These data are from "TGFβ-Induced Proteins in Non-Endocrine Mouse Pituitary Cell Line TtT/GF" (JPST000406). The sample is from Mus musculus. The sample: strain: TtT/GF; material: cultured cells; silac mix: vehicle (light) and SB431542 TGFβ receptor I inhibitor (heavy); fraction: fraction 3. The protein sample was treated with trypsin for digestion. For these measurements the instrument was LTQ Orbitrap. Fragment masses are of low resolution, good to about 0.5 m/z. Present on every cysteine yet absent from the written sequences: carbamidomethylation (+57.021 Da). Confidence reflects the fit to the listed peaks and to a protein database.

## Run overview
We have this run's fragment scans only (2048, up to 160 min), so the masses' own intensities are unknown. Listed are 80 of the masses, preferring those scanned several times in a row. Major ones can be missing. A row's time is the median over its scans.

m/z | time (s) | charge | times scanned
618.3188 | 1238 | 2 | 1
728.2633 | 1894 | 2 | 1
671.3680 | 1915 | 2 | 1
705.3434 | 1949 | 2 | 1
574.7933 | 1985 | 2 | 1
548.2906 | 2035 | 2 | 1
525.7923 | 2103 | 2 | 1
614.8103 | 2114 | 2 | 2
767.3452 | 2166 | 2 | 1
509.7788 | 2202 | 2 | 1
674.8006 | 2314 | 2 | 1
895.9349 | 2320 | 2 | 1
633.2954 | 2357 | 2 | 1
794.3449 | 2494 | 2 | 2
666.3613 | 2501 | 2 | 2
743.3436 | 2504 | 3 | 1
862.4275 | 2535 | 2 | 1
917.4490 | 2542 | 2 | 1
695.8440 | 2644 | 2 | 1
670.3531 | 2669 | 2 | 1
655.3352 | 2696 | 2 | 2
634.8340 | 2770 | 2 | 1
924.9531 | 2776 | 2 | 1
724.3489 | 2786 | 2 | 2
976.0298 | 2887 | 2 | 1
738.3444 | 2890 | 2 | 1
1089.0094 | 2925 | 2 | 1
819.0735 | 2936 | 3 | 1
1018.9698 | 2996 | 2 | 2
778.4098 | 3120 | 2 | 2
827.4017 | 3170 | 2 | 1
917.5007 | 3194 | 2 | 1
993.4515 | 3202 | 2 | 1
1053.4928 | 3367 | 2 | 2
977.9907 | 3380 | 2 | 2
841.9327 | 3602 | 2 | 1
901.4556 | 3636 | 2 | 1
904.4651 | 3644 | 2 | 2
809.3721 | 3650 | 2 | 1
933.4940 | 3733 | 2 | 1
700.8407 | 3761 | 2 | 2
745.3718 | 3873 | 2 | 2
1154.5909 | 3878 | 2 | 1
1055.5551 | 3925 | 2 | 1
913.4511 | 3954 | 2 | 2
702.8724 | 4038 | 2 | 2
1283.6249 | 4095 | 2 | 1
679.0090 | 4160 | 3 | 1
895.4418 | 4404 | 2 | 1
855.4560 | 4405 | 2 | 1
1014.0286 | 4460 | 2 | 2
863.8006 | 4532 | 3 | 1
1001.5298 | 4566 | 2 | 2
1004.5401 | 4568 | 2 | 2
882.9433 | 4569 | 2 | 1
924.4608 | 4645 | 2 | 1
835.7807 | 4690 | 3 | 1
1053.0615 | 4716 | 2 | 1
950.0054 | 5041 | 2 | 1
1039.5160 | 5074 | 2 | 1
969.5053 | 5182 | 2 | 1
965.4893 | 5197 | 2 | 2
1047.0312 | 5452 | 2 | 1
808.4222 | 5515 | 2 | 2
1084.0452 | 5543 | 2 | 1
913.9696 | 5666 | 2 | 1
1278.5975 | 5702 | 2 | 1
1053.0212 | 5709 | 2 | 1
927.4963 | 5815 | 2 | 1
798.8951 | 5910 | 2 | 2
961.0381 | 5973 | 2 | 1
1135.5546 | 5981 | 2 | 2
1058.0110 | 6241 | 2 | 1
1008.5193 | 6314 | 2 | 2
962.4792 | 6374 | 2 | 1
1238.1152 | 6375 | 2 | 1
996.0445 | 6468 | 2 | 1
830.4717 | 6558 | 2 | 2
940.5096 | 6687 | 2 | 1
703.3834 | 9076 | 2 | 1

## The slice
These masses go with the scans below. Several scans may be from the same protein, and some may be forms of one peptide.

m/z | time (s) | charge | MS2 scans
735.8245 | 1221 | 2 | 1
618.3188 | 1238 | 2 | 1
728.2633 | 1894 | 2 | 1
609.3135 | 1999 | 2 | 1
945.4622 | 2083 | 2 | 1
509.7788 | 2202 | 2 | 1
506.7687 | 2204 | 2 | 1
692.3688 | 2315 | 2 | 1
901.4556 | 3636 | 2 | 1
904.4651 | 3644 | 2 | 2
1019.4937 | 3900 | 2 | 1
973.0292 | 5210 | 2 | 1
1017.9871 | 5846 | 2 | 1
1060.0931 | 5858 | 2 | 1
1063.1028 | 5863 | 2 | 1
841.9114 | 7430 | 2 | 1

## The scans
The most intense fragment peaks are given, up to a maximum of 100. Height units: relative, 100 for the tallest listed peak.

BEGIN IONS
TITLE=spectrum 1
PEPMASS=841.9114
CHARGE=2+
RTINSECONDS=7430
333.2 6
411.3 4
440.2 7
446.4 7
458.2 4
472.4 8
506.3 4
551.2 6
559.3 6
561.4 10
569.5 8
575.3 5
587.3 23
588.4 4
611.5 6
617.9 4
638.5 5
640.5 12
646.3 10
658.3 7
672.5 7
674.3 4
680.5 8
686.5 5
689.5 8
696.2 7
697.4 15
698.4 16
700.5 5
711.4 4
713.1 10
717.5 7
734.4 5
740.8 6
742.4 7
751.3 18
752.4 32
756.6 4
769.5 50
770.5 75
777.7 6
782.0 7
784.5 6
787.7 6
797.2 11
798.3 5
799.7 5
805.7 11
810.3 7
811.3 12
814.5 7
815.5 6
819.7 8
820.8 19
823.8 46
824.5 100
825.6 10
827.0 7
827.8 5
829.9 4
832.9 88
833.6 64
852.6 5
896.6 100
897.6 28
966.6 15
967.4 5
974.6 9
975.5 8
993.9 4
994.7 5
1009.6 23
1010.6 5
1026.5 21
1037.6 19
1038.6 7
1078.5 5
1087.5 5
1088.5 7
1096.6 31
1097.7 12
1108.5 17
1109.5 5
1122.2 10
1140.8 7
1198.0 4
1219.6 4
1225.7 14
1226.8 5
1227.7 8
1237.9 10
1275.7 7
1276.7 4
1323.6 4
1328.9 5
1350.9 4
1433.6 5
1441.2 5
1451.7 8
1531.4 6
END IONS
What each peak is: 333.2 = b3; 561.4 = y5; 575.3 = b5; 646.3 = b6; 672.5 = y6-NH3; 689.5 = y6; 700.5 = b7-NH3; 717.5 = b7; 814.5 = b8-NH3; 832.9 = prec-H2O++; 852.6 = y7; 966.6 = y8; 967.4 = y8 iso1; 994.7 = b9; 1037.6 = y9; 1038.6 = y9 iso1; 1108.5 = y10; 1109.5 = y10 iso1; 1237.9 = y11 or b11; 1350.9 = y12; 1451.7 = b13
Top hit: NFALEAANYQDTIGR - high
Source protein: Vimentin (Vim, P20152)

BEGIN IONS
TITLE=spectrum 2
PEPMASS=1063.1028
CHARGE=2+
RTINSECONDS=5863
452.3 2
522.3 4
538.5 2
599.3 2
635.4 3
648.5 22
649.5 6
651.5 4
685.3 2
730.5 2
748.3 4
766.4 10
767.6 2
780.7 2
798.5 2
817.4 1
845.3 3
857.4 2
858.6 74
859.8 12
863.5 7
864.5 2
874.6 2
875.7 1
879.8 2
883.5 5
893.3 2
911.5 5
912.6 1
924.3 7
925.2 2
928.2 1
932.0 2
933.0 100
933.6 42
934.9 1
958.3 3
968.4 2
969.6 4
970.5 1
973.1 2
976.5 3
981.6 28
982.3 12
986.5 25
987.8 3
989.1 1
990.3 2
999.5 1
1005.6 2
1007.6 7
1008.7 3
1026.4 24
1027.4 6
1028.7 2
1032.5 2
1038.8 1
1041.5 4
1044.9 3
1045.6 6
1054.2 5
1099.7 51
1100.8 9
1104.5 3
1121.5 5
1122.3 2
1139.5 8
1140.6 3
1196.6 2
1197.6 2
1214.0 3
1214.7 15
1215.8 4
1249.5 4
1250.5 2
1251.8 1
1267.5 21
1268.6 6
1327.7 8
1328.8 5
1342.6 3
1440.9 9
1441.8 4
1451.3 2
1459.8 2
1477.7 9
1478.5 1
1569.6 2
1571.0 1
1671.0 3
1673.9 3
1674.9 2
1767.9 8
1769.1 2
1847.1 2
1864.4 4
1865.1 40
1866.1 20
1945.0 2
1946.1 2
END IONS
What each peak is: 648.5 = y6; 649.5 = y6 iso1; 685.3 = b6; 858.6 = y8; 859.8 = y8 iso1; 883.5 = a8; 893.3 = b8-H2O; 911.5 = b8; 912.6 = b8 iso1; 933.0 = y17++; 968.4 = y9-H2O; 969.6 = y9-NH3; 970.5 = y9-NH3 iso1; 981.6 = y18++; 986.5 = y9; 1026.4 = b9; 1027.4 = b9 iso1; 1054.2 = prec-H2O++; 1099.7 = y10; 1100.8 = y10 iso1; 1121.5 = b10-H2O; 1139.5 = b10; 1140.6 = b10 iso1; 1214.7 = y11; 1215.8 = y11 iso1; 1249.5 = b11-H2O; 1267.5 = b11; 1268.6 = b11 iso1; 1327.7 = y12; 1328.8 = y12 iso1; 1440.9 = y13; 1441.8 = y13 iso1; 1459.8 = b13-H2O; 1477.7 = b13; 1478.5 = b13 iso1; 1671.0 = y15; 1673.9 = b15; 1674.9 = b15 iso1; 1767.9 = y16; 1769.1 = y16 iso1; 1865.1 = y17; 1866.1 = y17 iso1
Top hit: YPPPTELLDLQPLPVSALR(+6.02) - high
Source protein: U5 small nuclear ribonucleoprotein 200 kDa helicase (Snrnp200, Q6P4T2)

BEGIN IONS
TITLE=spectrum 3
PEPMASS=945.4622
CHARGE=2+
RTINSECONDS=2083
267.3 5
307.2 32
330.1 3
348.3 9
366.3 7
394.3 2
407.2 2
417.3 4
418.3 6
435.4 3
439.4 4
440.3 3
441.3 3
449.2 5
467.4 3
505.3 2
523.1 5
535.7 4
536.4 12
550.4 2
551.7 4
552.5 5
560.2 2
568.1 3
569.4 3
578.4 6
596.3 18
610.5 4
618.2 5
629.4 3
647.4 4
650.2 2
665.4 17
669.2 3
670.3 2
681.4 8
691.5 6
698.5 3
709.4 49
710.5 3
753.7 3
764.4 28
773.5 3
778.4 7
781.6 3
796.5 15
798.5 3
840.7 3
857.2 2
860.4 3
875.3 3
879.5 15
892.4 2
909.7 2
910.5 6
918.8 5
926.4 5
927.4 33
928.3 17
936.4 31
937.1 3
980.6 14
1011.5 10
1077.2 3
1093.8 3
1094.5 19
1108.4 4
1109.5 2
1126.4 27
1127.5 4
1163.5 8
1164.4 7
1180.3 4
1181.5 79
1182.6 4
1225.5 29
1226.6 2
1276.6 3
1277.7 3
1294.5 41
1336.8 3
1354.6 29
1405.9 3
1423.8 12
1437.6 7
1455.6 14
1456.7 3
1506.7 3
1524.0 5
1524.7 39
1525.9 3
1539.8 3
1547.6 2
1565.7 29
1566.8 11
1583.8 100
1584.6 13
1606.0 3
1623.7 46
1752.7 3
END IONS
What each peak is: 307.2 = y3; 348.3 = b3-H2O; 366.3 = b3; 417.3 = y4-H2O; 435.4 = y4; 449.2 = b4-H2O; 536.4 = y5; 578.4 = b5-H2O; 596.3 = b5; 647.4 = y6-H2O; 665.4 = y6; 681.4 = a6; 691.5 = b6-H2O; 709.4 = b6; 710.5 = b6 iso1; 764.4 = y7; 778.4 = b7-H2O; 796.5 = b7; 879.5 = y8; 892.4 = b8-H2O; 910.5 = b8; 936.4 = prec-H2O++; 980.6 = y9; 1011.5 = b9; 1094.5 = y10; 1126.4 = b10; 1127.5 = b10 iso1; 1163.5 = y11-H2O; 1181.5 = y11; 1182.6 = y11 iso1; 1225.5 = b11; 1226.6 = b11 iso1; 1276.6 = y12-H2O; 1294.5 = y12; 1354.6 = b12; 1423.8 = y13; 1437.6 = b13-H2O; 1455.6 = b13; 1456.7 = b13 iso1; 1506.7 = y14-H2O; 1524.7 = y14; 1525.9 = y14 iso1; 1565.7 = b14-H2O; 1566.8 = b14-H2O iso1; 1583.8 = b14; 1584.6 = b14 iso1; 1623.7 = y15
Top hit: HEVTEISNTDVETQPGK(+6.02) - high
Source protein: AHNAK nucleoprotein (Ahnak, E9Q616)

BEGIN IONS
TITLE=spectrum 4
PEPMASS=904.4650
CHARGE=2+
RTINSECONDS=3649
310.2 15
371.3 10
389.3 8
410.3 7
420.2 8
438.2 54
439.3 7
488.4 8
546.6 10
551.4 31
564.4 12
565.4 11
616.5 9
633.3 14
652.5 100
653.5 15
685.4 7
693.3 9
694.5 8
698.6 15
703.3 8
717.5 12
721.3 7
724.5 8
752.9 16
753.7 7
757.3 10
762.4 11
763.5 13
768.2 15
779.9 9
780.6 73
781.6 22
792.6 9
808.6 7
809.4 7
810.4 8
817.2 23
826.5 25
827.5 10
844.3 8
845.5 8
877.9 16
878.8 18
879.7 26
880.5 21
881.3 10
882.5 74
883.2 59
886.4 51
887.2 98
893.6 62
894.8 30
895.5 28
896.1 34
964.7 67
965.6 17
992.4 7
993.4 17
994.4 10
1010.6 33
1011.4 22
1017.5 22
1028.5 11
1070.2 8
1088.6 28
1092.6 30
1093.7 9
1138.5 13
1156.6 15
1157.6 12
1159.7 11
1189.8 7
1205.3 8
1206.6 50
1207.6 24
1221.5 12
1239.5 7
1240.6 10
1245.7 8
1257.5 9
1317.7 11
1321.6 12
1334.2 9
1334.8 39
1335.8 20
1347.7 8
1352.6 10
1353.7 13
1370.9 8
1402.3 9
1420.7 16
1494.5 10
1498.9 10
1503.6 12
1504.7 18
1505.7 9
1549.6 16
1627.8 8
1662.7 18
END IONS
What each peak is: 310.2 = y2; 420.2 = y3-H2O; 438.2 = y3; 439.3 = y3 iso1; 551.4 = y4; 652.5 = y5; 653.5 = y5 iso1; 724.5 = y12++; 762.4 = y6-H2O; 763.5 = y6-NH3; 768.2 = y13++; 780.6 = y6; 781.6 = y6 iso1; 826.5 = b8-H2O; 844.3 = b8; 893.6 = y7; 894.8 = y7 iso1; 895.5 = prec-H2O++; 964.7 = y8; 965.6 = y8 iso1; 1010.6 = b10-H2O; 1011.4 = b10-H2O iso1; 1028.5 = b10; 1092.6 = y9; 1093.7 = y9 iso1; 1138.5 = b11-H2O; 1156.6 = b11; 1157.6 = b11 iso1; 1189.8 = y10-NH3; 1206.6 = y10; 1207.6 = y10 iso1; 1239.5 = b12-H2O; 1240.6 = b12-NH3; 1334.8 = y11; 1335.8 = y11 iso1; 1353.7 = b13-NH3; 1370.9 = b13; 1498.9 = b14; 1627.8 = b15
Top hit: EGSSLQNQALQTLQER(+6.02) - high
Source protein: Golgin subfamily A member 5 (Golga5, Q9QYE6)

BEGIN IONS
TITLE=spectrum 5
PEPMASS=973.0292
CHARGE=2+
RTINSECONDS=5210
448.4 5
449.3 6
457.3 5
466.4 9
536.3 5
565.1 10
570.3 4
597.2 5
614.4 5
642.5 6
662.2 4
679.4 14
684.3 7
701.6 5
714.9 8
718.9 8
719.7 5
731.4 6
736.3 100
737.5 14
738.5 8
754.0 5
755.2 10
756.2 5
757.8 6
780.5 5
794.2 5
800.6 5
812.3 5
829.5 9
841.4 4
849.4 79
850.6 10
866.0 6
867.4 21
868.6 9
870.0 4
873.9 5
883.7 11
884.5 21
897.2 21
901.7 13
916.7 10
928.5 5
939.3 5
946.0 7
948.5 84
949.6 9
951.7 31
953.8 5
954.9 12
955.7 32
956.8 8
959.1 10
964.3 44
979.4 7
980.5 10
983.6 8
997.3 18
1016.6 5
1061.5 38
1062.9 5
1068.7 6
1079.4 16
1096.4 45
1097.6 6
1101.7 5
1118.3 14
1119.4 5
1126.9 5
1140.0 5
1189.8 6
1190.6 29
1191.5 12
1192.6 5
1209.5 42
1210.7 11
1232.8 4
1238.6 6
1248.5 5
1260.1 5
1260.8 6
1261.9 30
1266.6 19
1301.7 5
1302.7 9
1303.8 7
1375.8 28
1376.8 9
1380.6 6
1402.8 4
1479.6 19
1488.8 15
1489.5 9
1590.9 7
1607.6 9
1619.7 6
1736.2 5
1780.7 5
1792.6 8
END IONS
What each peak is: 565.1 = y5; 570.3 = b5; 662.2 = y6-NH3; 679.4 = y13-H2O++ or y6; 684.3 = b6; 736.3 = y7; 737.5 = y7 iso1; 755.2 = b7; 756.2 = b7 iso1; 849.4 = y8; 850.6 = y8 iso1; 867.4 = b8-NH3; 868.6 = b8-NH3 iso1; 884.5 = b8; 916.7 = y17++; 948.5 = y9; 949.6 = y9 iso1; 964.3 = prec-H2O++; 979.4 = b9-H2O; 980.5 = b9-NH3; 997.3 = b9; 1061.5 = y10; 1079.4 = b10-NH3; 1096.4 = b10; 1097.6 = b10 iso1; 1190.6 = y11; 1191.5 = y11 iso1; 1209.5 = b11; 1210.7 = b11 iso1; 1238.6 = a12; 1248.5 = b12-H2O; 1266.6 = b12; 1375.8 = y13; 1376.8 = y13 iso1; 1380.6 = b13; 1479.6 = b14; 1488.8 = y14; 1619.7 = y15
Top hit: LPDMLNAEIVLGNVQNAK(+6.02) - high
Source protein: U5 small nuclear ribonucleoprotein 200 kDa helicase (Snrnp200, Q6P4T2)

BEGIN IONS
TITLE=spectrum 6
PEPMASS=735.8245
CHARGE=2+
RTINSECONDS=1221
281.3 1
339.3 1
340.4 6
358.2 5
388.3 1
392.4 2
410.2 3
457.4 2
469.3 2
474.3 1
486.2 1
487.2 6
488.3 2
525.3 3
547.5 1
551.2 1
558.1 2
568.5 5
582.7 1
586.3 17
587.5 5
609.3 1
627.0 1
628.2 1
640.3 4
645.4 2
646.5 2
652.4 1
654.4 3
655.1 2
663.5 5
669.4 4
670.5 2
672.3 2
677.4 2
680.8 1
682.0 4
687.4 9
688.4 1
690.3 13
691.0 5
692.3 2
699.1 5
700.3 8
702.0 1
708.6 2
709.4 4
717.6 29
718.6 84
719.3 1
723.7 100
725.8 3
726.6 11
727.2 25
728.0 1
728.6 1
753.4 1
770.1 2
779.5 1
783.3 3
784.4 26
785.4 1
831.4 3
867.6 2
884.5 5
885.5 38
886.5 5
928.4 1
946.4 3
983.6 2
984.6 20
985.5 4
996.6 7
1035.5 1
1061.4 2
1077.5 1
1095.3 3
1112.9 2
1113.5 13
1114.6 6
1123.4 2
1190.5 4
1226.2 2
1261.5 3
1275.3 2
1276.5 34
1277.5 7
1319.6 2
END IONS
What each peak is: 358.2 = b3; 410.2 = y4; 469.3 = b4-H2O; 487.2 = b4; 488.3 = b4 iso1; 525.3 = y5; 586.3 = b5; 640.3 = y6; 669.4 = b6-H2O; 670.5 = b6-H2O iso1; 687.4 = b6; 688.4 = b6 iso1; 709.4 = y7-H2O; 726.6 = prec-H2O++; 784.4 = y8; 785.4 = y8 iso1; 831.4 = b8; 885.5 = y9; 886.5 = y9 iso1; 946.4 = b9; 984.6 = y10; 985.5 = y10 iso1; 1061.4 = b10; 1113.5 = y11; 1114.6 = y11 iso1; 1190.5 = b11; 1261.5 = b12; 1276.5 = y12; 1277.5 = y12 iso1
Top hit: GHYEVTGSDDEAGK(+6.02) - high
Source protein: AHNAK nucleoprotein (Ahnak, E9Q616)

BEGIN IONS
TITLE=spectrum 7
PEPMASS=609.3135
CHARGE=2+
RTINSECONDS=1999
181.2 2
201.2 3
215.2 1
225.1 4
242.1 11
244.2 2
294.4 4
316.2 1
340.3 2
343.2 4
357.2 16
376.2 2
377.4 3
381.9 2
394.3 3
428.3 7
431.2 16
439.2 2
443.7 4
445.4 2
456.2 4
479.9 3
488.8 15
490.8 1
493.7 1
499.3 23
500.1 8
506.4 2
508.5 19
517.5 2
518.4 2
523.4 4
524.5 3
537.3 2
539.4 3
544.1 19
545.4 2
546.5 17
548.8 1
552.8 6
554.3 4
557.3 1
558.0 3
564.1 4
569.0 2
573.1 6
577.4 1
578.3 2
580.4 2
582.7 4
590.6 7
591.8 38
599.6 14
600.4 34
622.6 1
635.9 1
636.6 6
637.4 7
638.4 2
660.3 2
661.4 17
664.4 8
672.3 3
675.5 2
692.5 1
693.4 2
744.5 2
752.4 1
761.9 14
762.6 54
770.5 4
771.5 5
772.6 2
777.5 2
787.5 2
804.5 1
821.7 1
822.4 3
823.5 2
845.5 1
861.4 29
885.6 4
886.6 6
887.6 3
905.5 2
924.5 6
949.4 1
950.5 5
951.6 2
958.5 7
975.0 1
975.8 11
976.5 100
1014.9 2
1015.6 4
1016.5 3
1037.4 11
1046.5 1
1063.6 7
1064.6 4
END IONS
What each peak is: 225.1 = b2-NH3; 242.1 = b2; 294.4 = y2; 357.2 = b3; 428.3 = a4; 431.2 = y3; 439.2 = b4-NH3; 456.2 = b4; 488.8 = y8++; 539.4 = b5-H2O; 546.5 = y4; 552.8 = y9++; 600.4 = prec-H2O++; 661.4 = y5; 672.3 = b6; 744.5 = y6-H2O; 762.6 = y6; 787.5 = b7; 861.4 = y7; 924.5 = b8; 958.5 = y8-H2O; 976.5 = y8; 1037.4 = b9
Top hit: LQDVTDDHIR(+6.02) - high
Source protein: Flavin reductase (NADPH) (Blvrb, Q923D2)

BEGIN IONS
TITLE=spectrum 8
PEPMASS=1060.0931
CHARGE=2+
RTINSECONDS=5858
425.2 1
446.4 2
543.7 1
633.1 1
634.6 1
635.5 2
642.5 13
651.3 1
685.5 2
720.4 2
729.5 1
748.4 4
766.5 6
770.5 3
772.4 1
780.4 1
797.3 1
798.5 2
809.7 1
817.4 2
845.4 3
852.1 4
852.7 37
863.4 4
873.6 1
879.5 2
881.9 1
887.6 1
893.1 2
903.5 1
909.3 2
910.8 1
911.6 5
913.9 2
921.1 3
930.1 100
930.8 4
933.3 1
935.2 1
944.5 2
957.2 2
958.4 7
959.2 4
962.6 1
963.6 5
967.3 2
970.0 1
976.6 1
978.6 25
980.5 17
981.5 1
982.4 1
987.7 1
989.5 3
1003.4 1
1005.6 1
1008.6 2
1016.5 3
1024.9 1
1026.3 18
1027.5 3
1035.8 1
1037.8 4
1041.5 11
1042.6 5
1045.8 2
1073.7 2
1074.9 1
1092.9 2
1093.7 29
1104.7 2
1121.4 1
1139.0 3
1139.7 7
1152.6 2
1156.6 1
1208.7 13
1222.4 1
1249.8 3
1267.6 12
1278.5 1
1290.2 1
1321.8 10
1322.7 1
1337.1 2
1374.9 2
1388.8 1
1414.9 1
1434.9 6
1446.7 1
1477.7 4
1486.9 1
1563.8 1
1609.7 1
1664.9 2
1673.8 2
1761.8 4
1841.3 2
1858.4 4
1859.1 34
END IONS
Against scan 2, this peptide measures about 6.02 Da lighter. The peaks in common include that scan's b6, b8, b9, b10, b11 and b13. Moved by the same mass: scan 2's y6 to 642.5, y8 to 852.7, y9 to 980.5, y10 to 1093.7, y11 to 1208.7.
What each peak is: 642.5 = y6; 685.5 = b6; 770.5 = a7; 798.5 = b7; 852.7 = y8; 911.6 = b8; 921.1 = y17-H2O++; 930.1 = y17++; 963.6 = y9-NH3; 978.6 = y18++; 980.5 = y9; 981.5 = y9 iso1; 1026.3 = b9; 1027.5 = b9 iso1; 1093.7 = y10; 1139.7 = b10; 1208.7 = y11; 1249.8 = b11-H2O; 1267.6 = b11; 1321.8 = y12; 1322.7 = y12 iso1; 1434.9 = y13; 1477.7 = b13; 1761.8 = y16; 1859.1 = y17
Top hit: YPPPTELLDLQPLPVSALR - high
Source protein: U5 small nuclear ribonucleoprotein 200 kDa helicase (Snrnp200, Q6P4T2)

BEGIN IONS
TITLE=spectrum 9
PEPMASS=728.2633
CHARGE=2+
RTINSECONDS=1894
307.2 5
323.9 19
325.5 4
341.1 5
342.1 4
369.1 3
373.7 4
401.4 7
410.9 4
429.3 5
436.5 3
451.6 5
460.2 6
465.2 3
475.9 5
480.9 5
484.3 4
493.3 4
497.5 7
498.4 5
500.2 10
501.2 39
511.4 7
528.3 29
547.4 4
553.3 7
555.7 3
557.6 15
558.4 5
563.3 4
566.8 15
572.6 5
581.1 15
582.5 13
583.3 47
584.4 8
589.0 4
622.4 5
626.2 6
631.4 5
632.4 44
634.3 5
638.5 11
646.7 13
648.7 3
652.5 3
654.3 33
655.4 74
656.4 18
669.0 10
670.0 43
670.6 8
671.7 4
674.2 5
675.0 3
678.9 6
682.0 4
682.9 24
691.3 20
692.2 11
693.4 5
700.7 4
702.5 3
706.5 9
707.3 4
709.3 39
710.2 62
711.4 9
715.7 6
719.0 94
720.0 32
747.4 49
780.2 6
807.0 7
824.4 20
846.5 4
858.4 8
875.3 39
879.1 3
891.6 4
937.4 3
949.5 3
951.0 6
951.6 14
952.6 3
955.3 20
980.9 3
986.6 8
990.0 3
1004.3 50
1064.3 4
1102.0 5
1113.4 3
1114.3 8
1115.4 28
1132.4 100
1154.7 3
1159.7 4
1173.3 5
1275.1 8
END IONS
What each peak is: 323.9 = b2; 341.1 = y2; 501.2 = y3; 553.3 = a4; 566.8 = y8++; 581.1 = b4; 632.4 = y4; 646.7 = y9++; 691.3 = b5-H2O; 709.3 = b5; 719.0 = prec-H2O++; 747.4 = y5; 824.4 = b6; 858.4 = y6-NH3; 875.3 = y6; 937.4 = b7-H2O; 955.3 = b7; 1004.3 = y7; 1115.4 = b8; 1132.4 = y8
Top hit: YCQEQDMCCR(+6.02) - high
Source protein: Tubulointerstitial nephritis antigen-like (Tinagl1, Q99JR5)

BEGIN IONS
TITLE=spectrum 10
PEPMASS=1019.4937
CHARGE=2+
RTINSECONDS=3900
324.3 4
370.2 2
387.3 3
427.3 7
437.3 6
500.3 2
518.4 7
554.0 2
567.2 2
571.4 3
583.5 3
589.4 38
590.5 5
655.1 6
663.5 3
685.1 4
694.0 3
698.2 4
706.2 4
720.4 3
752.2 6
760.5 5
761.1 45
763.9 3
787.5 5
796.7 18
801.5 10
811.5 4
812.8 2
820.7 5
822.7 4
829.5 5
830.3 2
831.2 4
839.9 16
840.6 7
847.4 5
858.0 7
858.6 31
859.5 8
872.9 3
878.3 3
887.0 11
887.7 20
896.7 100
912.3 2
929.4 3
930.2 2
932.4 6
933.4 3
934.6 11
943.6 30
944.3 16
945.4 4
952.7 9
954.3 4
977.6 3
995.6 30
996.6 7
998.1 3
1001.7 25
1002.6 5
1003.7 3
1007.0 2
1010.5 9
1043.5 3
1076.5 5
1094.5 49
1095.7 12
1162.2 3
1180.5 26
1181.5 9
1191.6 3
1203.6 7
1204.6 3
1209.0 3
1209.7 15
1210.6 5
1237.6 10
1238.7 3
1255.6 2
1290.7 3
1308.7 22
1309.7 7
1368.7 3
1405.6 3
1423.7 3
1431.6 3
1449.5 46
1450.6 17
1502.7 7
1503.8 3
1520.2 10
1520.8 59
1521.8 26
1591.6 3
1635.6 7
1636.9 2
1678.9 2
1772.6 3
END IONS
What each peak is: 500.3 = b5-H2O; 518.4 = b5; 571.4 = y4-H2O; 589.4 = y4; 590.5 = y4 iso1; 761.1 = y13++; 796.7 = y14++; 801.5 = y6; 811.5 = b8-H2O; 829.5 = b8; 830.3 = b8 iso1; 839.9 = y15++; 858.6 = y7; 859.5 = y7 iso1; 887.0 = b16++; 887.7 = y16-H2O++; 896.7 = y16++; 934.6 = b17-H2O++; 943.6 = b17++; 977.6 = y8-H2O; 995.6 = y8; 996.6 = y8 iso1; 1010.5 = prec-H2O++; 1043.5 = b10; 1076.5 = y9-H2O; 1094.5 = y9; 1095.7 = y9 iso1; 1180.5 = b11; 1181.5 = b11 iso1; 1191.6 = y10-H2O; 1209.7 = y10; 1210.6 = y10 iso1; 1237.6 = b12; 1238.7 = b12 iso1; 1290.7 = y11-H2O; 1308.7 = y11; 1309.7 = y11 iso1; 1423.7 = y12; 1431.6 = b14-H2O; 1449.5 = b14; 1450.6 = b14 iso1; 1502.7 = y13-H2O; 1520.8 = y13; 1521.8 = y13 iso1; 1678.9 = y15
Top hit: MDISAPDVDVHGPDWHLK(+6.02) - high
Source protein: AHNAK nucleoprotein (Ahnak, E9Q616)

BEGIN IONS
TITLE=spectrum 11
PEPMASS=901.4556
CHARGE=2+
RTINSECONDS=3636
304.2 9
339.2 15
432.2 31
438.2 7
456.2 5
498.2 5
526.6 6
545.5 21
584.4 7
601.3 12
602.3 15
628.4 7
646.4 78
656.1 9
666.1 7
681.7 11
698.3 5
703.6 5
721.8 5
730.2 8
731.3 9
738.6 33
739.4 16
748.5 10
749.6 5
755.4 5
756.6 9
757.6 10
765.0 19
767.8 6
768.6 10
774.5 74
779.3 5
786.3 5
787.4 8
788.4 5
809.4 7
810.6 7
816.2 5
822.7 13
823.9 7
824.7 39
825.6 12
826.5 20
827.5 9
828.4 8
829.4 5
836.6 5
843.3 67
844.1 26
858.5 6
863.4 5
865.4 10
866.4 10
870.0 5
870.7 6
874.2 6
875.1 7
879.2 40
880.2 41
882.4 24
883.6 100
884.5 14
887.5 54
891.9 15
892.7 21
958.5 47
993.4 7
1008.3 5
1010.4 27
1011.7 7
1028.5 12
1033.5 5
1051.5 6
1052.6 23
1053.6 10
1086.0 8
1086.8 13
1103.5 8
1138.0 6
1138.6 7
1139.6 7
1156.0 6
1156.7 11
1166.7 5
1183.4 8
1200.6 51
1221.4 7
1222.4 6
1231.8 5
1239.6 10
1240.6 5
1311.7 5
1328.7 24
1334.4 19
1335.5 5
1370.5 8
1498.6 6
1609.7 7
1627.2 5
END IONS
Relative to scan 4, this peptide measures about 6.02 Da lighter. The peaks in common include scan 4's b10. Moved by the same mass: that scan's y2 to 304.2, y3 to 432.2, y4 to 545.5, y5 to 646.4, y6 to 774.5.
What each peak is: 304.2 = y2; 432.2 = y3; 456.2 = b5-H2O; 545.5 = y4; 601.3 = y10++; 602.3 = b6; 628.4 = y5-H2O; 646.4 = y5; 698.3 = b7-H2O; 765.0 = y13++; 774.5 = y6; 887.5 = y7; 892.7 = prec-H2O++; 958.5 = y8; 1010.4 = b10-H2O; 1028.5 = b10; 1138.6 = b11-H2O; 1200.6 = y10; 1239.6 = b12-H2O; 1311.7 = y11-NH3; 1328.7 = y11; 1609.7 = b15-H2O
Top hit: EGSSLQNQALQTLQER - high
Source protein: Golgin subfamily A member 5 (Golga5, Q9QYE6)

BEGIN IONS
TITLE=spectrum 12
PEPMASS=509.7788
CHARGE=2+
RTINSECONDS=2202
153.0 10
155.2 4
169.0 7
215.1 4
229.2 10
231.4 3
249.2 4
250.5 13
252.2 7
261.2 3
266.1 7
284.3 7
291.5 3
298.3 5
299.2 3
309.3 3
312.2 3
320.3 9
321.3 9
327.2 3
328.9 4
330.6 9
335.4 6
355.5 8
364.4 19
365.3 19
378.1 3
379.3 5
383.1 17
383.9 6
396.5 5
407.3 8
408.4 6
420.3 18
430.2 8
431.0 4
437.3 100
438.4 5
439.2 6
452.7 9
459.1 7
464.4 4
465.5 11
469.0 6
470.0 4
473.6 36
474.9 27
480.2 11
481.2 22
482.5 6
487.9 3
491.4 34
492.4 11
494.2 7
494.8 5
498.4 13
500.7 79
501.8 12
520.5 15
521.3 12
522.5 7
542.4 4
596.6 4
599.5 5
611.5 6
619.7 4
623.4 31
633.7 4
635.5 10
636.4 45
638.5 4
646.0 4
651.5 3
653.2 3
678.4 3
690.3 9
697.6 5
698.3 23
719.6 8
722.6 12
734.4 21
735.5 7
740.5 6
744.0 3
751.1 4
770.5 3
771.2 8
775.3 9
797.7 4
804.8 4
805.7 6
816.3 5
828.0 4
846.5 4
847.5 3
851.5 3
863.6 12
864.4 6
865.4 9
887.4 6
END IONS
What each peak is: 153.0 = y1; 155.2 = b2; 266.1 = b3-H2O; 284.3 = b3; 321.3 = y3; 383.1 = b4; 383.9 = b4 iso1; 480.2 = b5-H2O; 481.2 = y9++ or b5-NH3; 498.4 = b5; 500.7 = prec-H2O++; 636.4 = y6; 698.3 = b7; 846.5 = y8-H2O
Top hit: GPEVDISAPK(+6.02) - high
Source protein: AHNAK nucleoprotein (Ahnak, E9Q616)

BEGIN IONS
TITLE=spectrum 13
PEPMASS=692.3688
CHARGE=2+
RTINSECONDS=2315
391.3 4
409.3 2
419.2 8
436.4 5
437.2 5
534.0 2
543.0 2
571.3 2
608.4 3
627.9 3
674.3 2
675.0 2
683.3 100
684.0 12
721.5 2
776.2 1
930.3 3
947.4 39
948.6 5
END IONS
What each peak is: 419.2 = b4-H2O; 436.4 = y4; 543.0 = y10++; 571.3 = y11++; 608.4 = y6; 627.9 = y12++; 683.3 = prec-H2O++; 947.4 = y9
Top hit: ELGHPEIGDAIAR(+6.02) - high
Source protein: Farnesyl pyrophosphate synthase (Fdps, Q920E5)

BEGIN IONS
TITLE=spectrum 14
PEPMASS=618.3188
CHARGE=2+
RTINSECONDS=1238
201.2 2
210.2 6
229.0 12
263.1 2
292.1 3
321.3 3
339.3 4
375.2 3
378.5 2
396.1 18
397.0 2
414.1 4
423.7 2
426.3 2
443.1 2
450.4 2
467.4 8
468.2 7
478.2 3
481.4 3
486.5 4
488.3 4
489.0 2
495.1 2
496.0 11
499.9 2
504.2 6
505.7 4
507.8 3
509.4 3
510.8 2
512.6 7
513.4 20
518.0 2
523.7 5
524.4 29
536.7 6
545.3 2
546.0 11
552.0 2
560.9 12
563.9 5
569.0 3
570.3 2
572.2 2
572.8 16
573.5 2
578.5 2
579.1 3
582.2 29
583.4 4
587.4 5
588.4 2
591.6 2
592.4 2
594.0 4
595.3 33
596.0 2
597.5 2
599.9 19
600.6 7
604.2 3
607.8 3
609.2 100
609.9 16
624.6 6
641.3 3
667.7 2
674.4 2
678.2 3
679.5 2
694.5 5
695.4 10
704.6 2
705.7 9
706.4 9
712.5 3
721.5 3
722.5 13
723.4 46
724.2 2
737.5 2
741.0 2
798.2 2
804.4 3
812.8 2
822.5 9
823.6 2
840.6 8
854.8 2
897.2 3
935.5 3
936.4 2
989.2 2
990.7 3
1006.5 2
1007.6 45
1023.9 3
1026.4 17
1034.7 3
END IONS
What each peak is: 201.2 = a2; 210.2 = y2; 229.0 = b2; 321.3 = y3-H2O; 339.3 = y3; 396.1 = y4 or b4-H2O; 414.1 = b4; 467.4 = y5; 513.4 = b5; 524.4 = y6; 595.3 = y7; 609.2 = prec-H2O++; 641.3 = b6; 694.5 = b7-H2O; 695.4 = b7-NH3; 706.4 = y8-NH3; 712.5 = b7; 723.4 = y8; 822.5 = y9; 823.6 = y9 iso1; 840.6 = b9; 1007.6 = y11; 1026.4 = b11
Top hit: VEANVQAGAGEGK(+6.02) - high
Source protein: AHNAK nucleoprotein (Ahnak, E9Q616)

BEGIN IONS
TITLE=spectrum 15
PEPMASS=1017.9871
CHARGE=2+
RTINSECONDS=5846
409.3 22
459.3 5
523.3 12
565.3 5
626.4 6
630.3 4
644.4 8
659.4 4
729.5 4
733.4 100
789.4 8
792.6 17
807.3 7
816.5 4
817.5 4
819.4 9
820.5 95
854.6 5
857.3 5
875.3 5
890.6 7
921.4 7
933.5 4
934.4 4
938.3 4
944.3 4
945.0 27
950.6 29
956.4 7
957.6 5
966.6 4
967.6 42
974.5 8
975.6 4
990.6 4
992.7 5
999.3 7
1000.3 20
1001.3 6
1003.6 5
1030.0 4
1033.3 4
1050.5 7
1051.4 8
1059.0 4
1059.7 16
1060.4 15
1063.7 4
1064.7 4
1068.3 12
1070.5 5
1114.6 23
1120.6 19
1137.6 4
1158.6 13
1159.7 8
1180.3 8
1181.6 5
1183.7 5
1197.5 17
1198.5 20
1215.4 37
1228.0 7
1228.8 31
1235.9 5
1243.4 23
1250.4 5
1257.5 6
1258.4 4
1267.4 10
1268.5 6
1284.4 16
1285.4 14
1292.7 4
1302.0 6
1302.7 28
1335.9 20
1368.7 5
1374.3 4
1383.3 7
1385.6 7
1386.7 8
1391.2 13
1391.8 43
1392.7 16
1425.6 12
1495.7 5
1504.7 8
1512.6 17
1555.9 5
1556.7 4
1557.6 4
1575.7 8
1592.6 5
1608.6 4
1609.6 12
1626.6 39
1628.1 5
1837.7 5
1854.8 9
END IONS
What each peak is: 409.3 = y3; 523.3 = y4; 626.4 = b6-H2O; 644.4 = b6; 733.4 = y6; 789.4 = b7-H2O; 807.3 = b7; 820.5 = y7; 921.4 = b8; 950.6 = y8-NH3; 967.6 = y8; 1050.5 = b9-H2O; 1051.4 = b9-NH3; 1068.3 = b9; 1114.6 = y9; 1197.5 = b10-H2O; 1198.5 = b10-NH3; 1215.4 = b10; 1228.8 = y10; 1284.4 = b11-H2O; 1285.4 = b11-H2O iso1; 1302.7 = b11; 1391.8 = y11; 1392.7 = y11 iso1; 1495.7 = b13-NH3; 1504.7 = y12; 1512.6 = b13; 1626.6 = b14; 1854.8 = b16
Top hit: ATENDIYNFFSPLNPMR(+6.02) - high
Source protein: Heterogeneous nuclear ribonucleoprotein H2 (Hnrnph2, P70333)

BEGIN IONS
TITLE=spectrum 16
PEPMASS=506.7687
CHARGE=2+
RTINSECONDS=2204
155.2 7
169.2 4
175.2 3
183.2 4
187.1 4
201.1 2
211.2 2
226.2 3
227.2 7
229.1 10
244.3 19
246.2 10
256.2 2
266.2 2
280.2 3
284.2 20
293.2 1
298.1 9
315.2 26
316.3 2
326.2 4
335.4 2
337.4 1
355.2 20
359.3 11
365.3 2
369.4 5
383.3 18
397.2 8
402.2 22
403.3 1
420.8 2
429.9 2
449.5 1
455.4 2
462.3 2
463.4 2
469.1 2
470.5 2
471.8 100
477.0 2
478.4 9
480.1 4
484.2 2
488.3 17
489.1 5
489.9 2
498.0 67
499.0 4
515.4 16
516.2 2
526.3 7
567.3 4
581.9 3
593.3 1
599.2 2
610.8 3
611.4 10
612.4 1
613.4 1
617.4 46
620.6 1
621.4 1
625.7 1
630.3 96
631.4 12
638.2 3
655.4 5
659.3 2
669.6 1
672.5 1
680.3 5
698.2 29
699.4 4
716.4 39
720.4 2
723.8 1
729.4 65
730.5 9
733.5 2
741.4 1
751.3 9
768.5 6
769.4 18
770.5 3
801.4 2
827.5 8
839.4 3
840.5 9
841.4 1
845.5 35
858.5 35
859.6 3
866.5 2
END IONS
Relative to scan 12, this peptide measures about 6.02 Da lighter. The peaks in common include that scan's b2, b3, b4 and b7. Shifted by that mass: scan 12's y3 to 315.2, y6 to 630.3.
What each peak is: 155.2 = b2; 226.2 = y2-H2O; 227.2 = y2-NH3; 244.3 = y2; 266.2 = b3-H2O; 284.2 = b3; 298.1 = y3-NH3; 315.2 = y3; 355.2 = a4; 383.3 = b4; 402.2 = y4; 403.3 = y4 iso1; 478.4 = y9++; 480.1 = b5-H2O; 498.0 = prec-H2O++; 515.4 = y5; 516.2 = y5 iso1; 611.4 = b6; 630.3 = y6; 631.4 = y6 iso1; 680.3 = b7-H2O; 698.2 = b7; 729.4 = y7; 730.5 = y7 iso1; 751.3 = b8-H2O; 769.4 = b8; 770.5 = b8 iso1; 840.5 = y8-H2O; 858.5 = y8; 859.6 = y8 iso1; 866.5 = b9
Top hit: GPEVDISAPK - high
Source protein: AHNAK nucleoprotein (Ahnak, E9Q616)

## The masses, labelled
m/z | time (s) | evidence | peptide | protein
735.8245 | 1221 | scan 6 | GHYEVTGSDDEAGK(+6.02) | Ahnak
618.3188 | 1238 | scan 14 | VEANVQAGAGEGK(+6.02) | Ahnak
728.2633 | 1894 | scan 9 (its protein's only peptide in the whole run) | YCQEQDMCCR(+6.02) | Tinagl1 (rests on one peptide)
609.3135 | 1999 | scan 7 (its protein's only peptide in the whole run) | LQDVTDDHIR(+6.02) | Blvrb (rests on one peptide)
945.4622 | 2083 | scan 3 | HEVTEISNTDVETQPGK(+6.02) | Ahnak
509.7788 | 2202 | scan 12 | GPEVDISAPK(+6.02) | Ahnak
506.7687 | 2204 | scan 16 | GPEVDISAPK | Ahnak
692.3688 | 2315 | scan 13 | ELGHPEIGDAIAR(+6.02) | Fdps
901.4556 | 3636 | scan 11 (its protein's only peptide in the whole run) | EGSSLQNQALQTLQER | Golga5 (rests on one peptide)
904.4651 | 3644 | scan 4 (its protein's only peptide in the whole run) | EGSSLQNQALQTLQER(+6.02) | Golga5 (rests on one peptide)
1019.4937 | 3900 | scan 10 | MDISAPDVDVHGPDWHLK(+6.02) | Ahnak
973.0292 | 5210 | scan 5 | LPDMLNAEIVLGNVQNAK(+6.02) | Snrnp200
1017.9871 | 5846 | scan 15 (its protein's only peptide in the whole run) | ATENDIYNFFSPLNPMR(+6.02) | Hnrnph2 (rests on one peptide)
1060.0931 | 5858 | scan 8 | YPPPTELLDLQPLPVSALR | Snrnp200
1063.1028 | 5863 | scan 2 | YPPPTELLDLQPLPVSALR(+6.02) | Snrnp200
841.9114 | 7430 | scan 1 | NFALEAANYQDTIGR | Vim

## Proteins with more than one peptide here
- Scans 2, 5 and 8: 2 peptides of U5 small nuclear ribonucleoprotein 200 kDa helicase (Snrnp200, Q6P4T2). These scans cover residues 897-914 and 1295-1313 of its 2136 residues.
- Scans 3, 6, 10, 12, 14 and 16: 5 peptides of AHNAK nucleoprotein (Ahnak, E9Q616). These scans cover residues 188-204, 3059-3068, 3948-3965, 5460-5472 and 5600-5613 of its 5656 residues.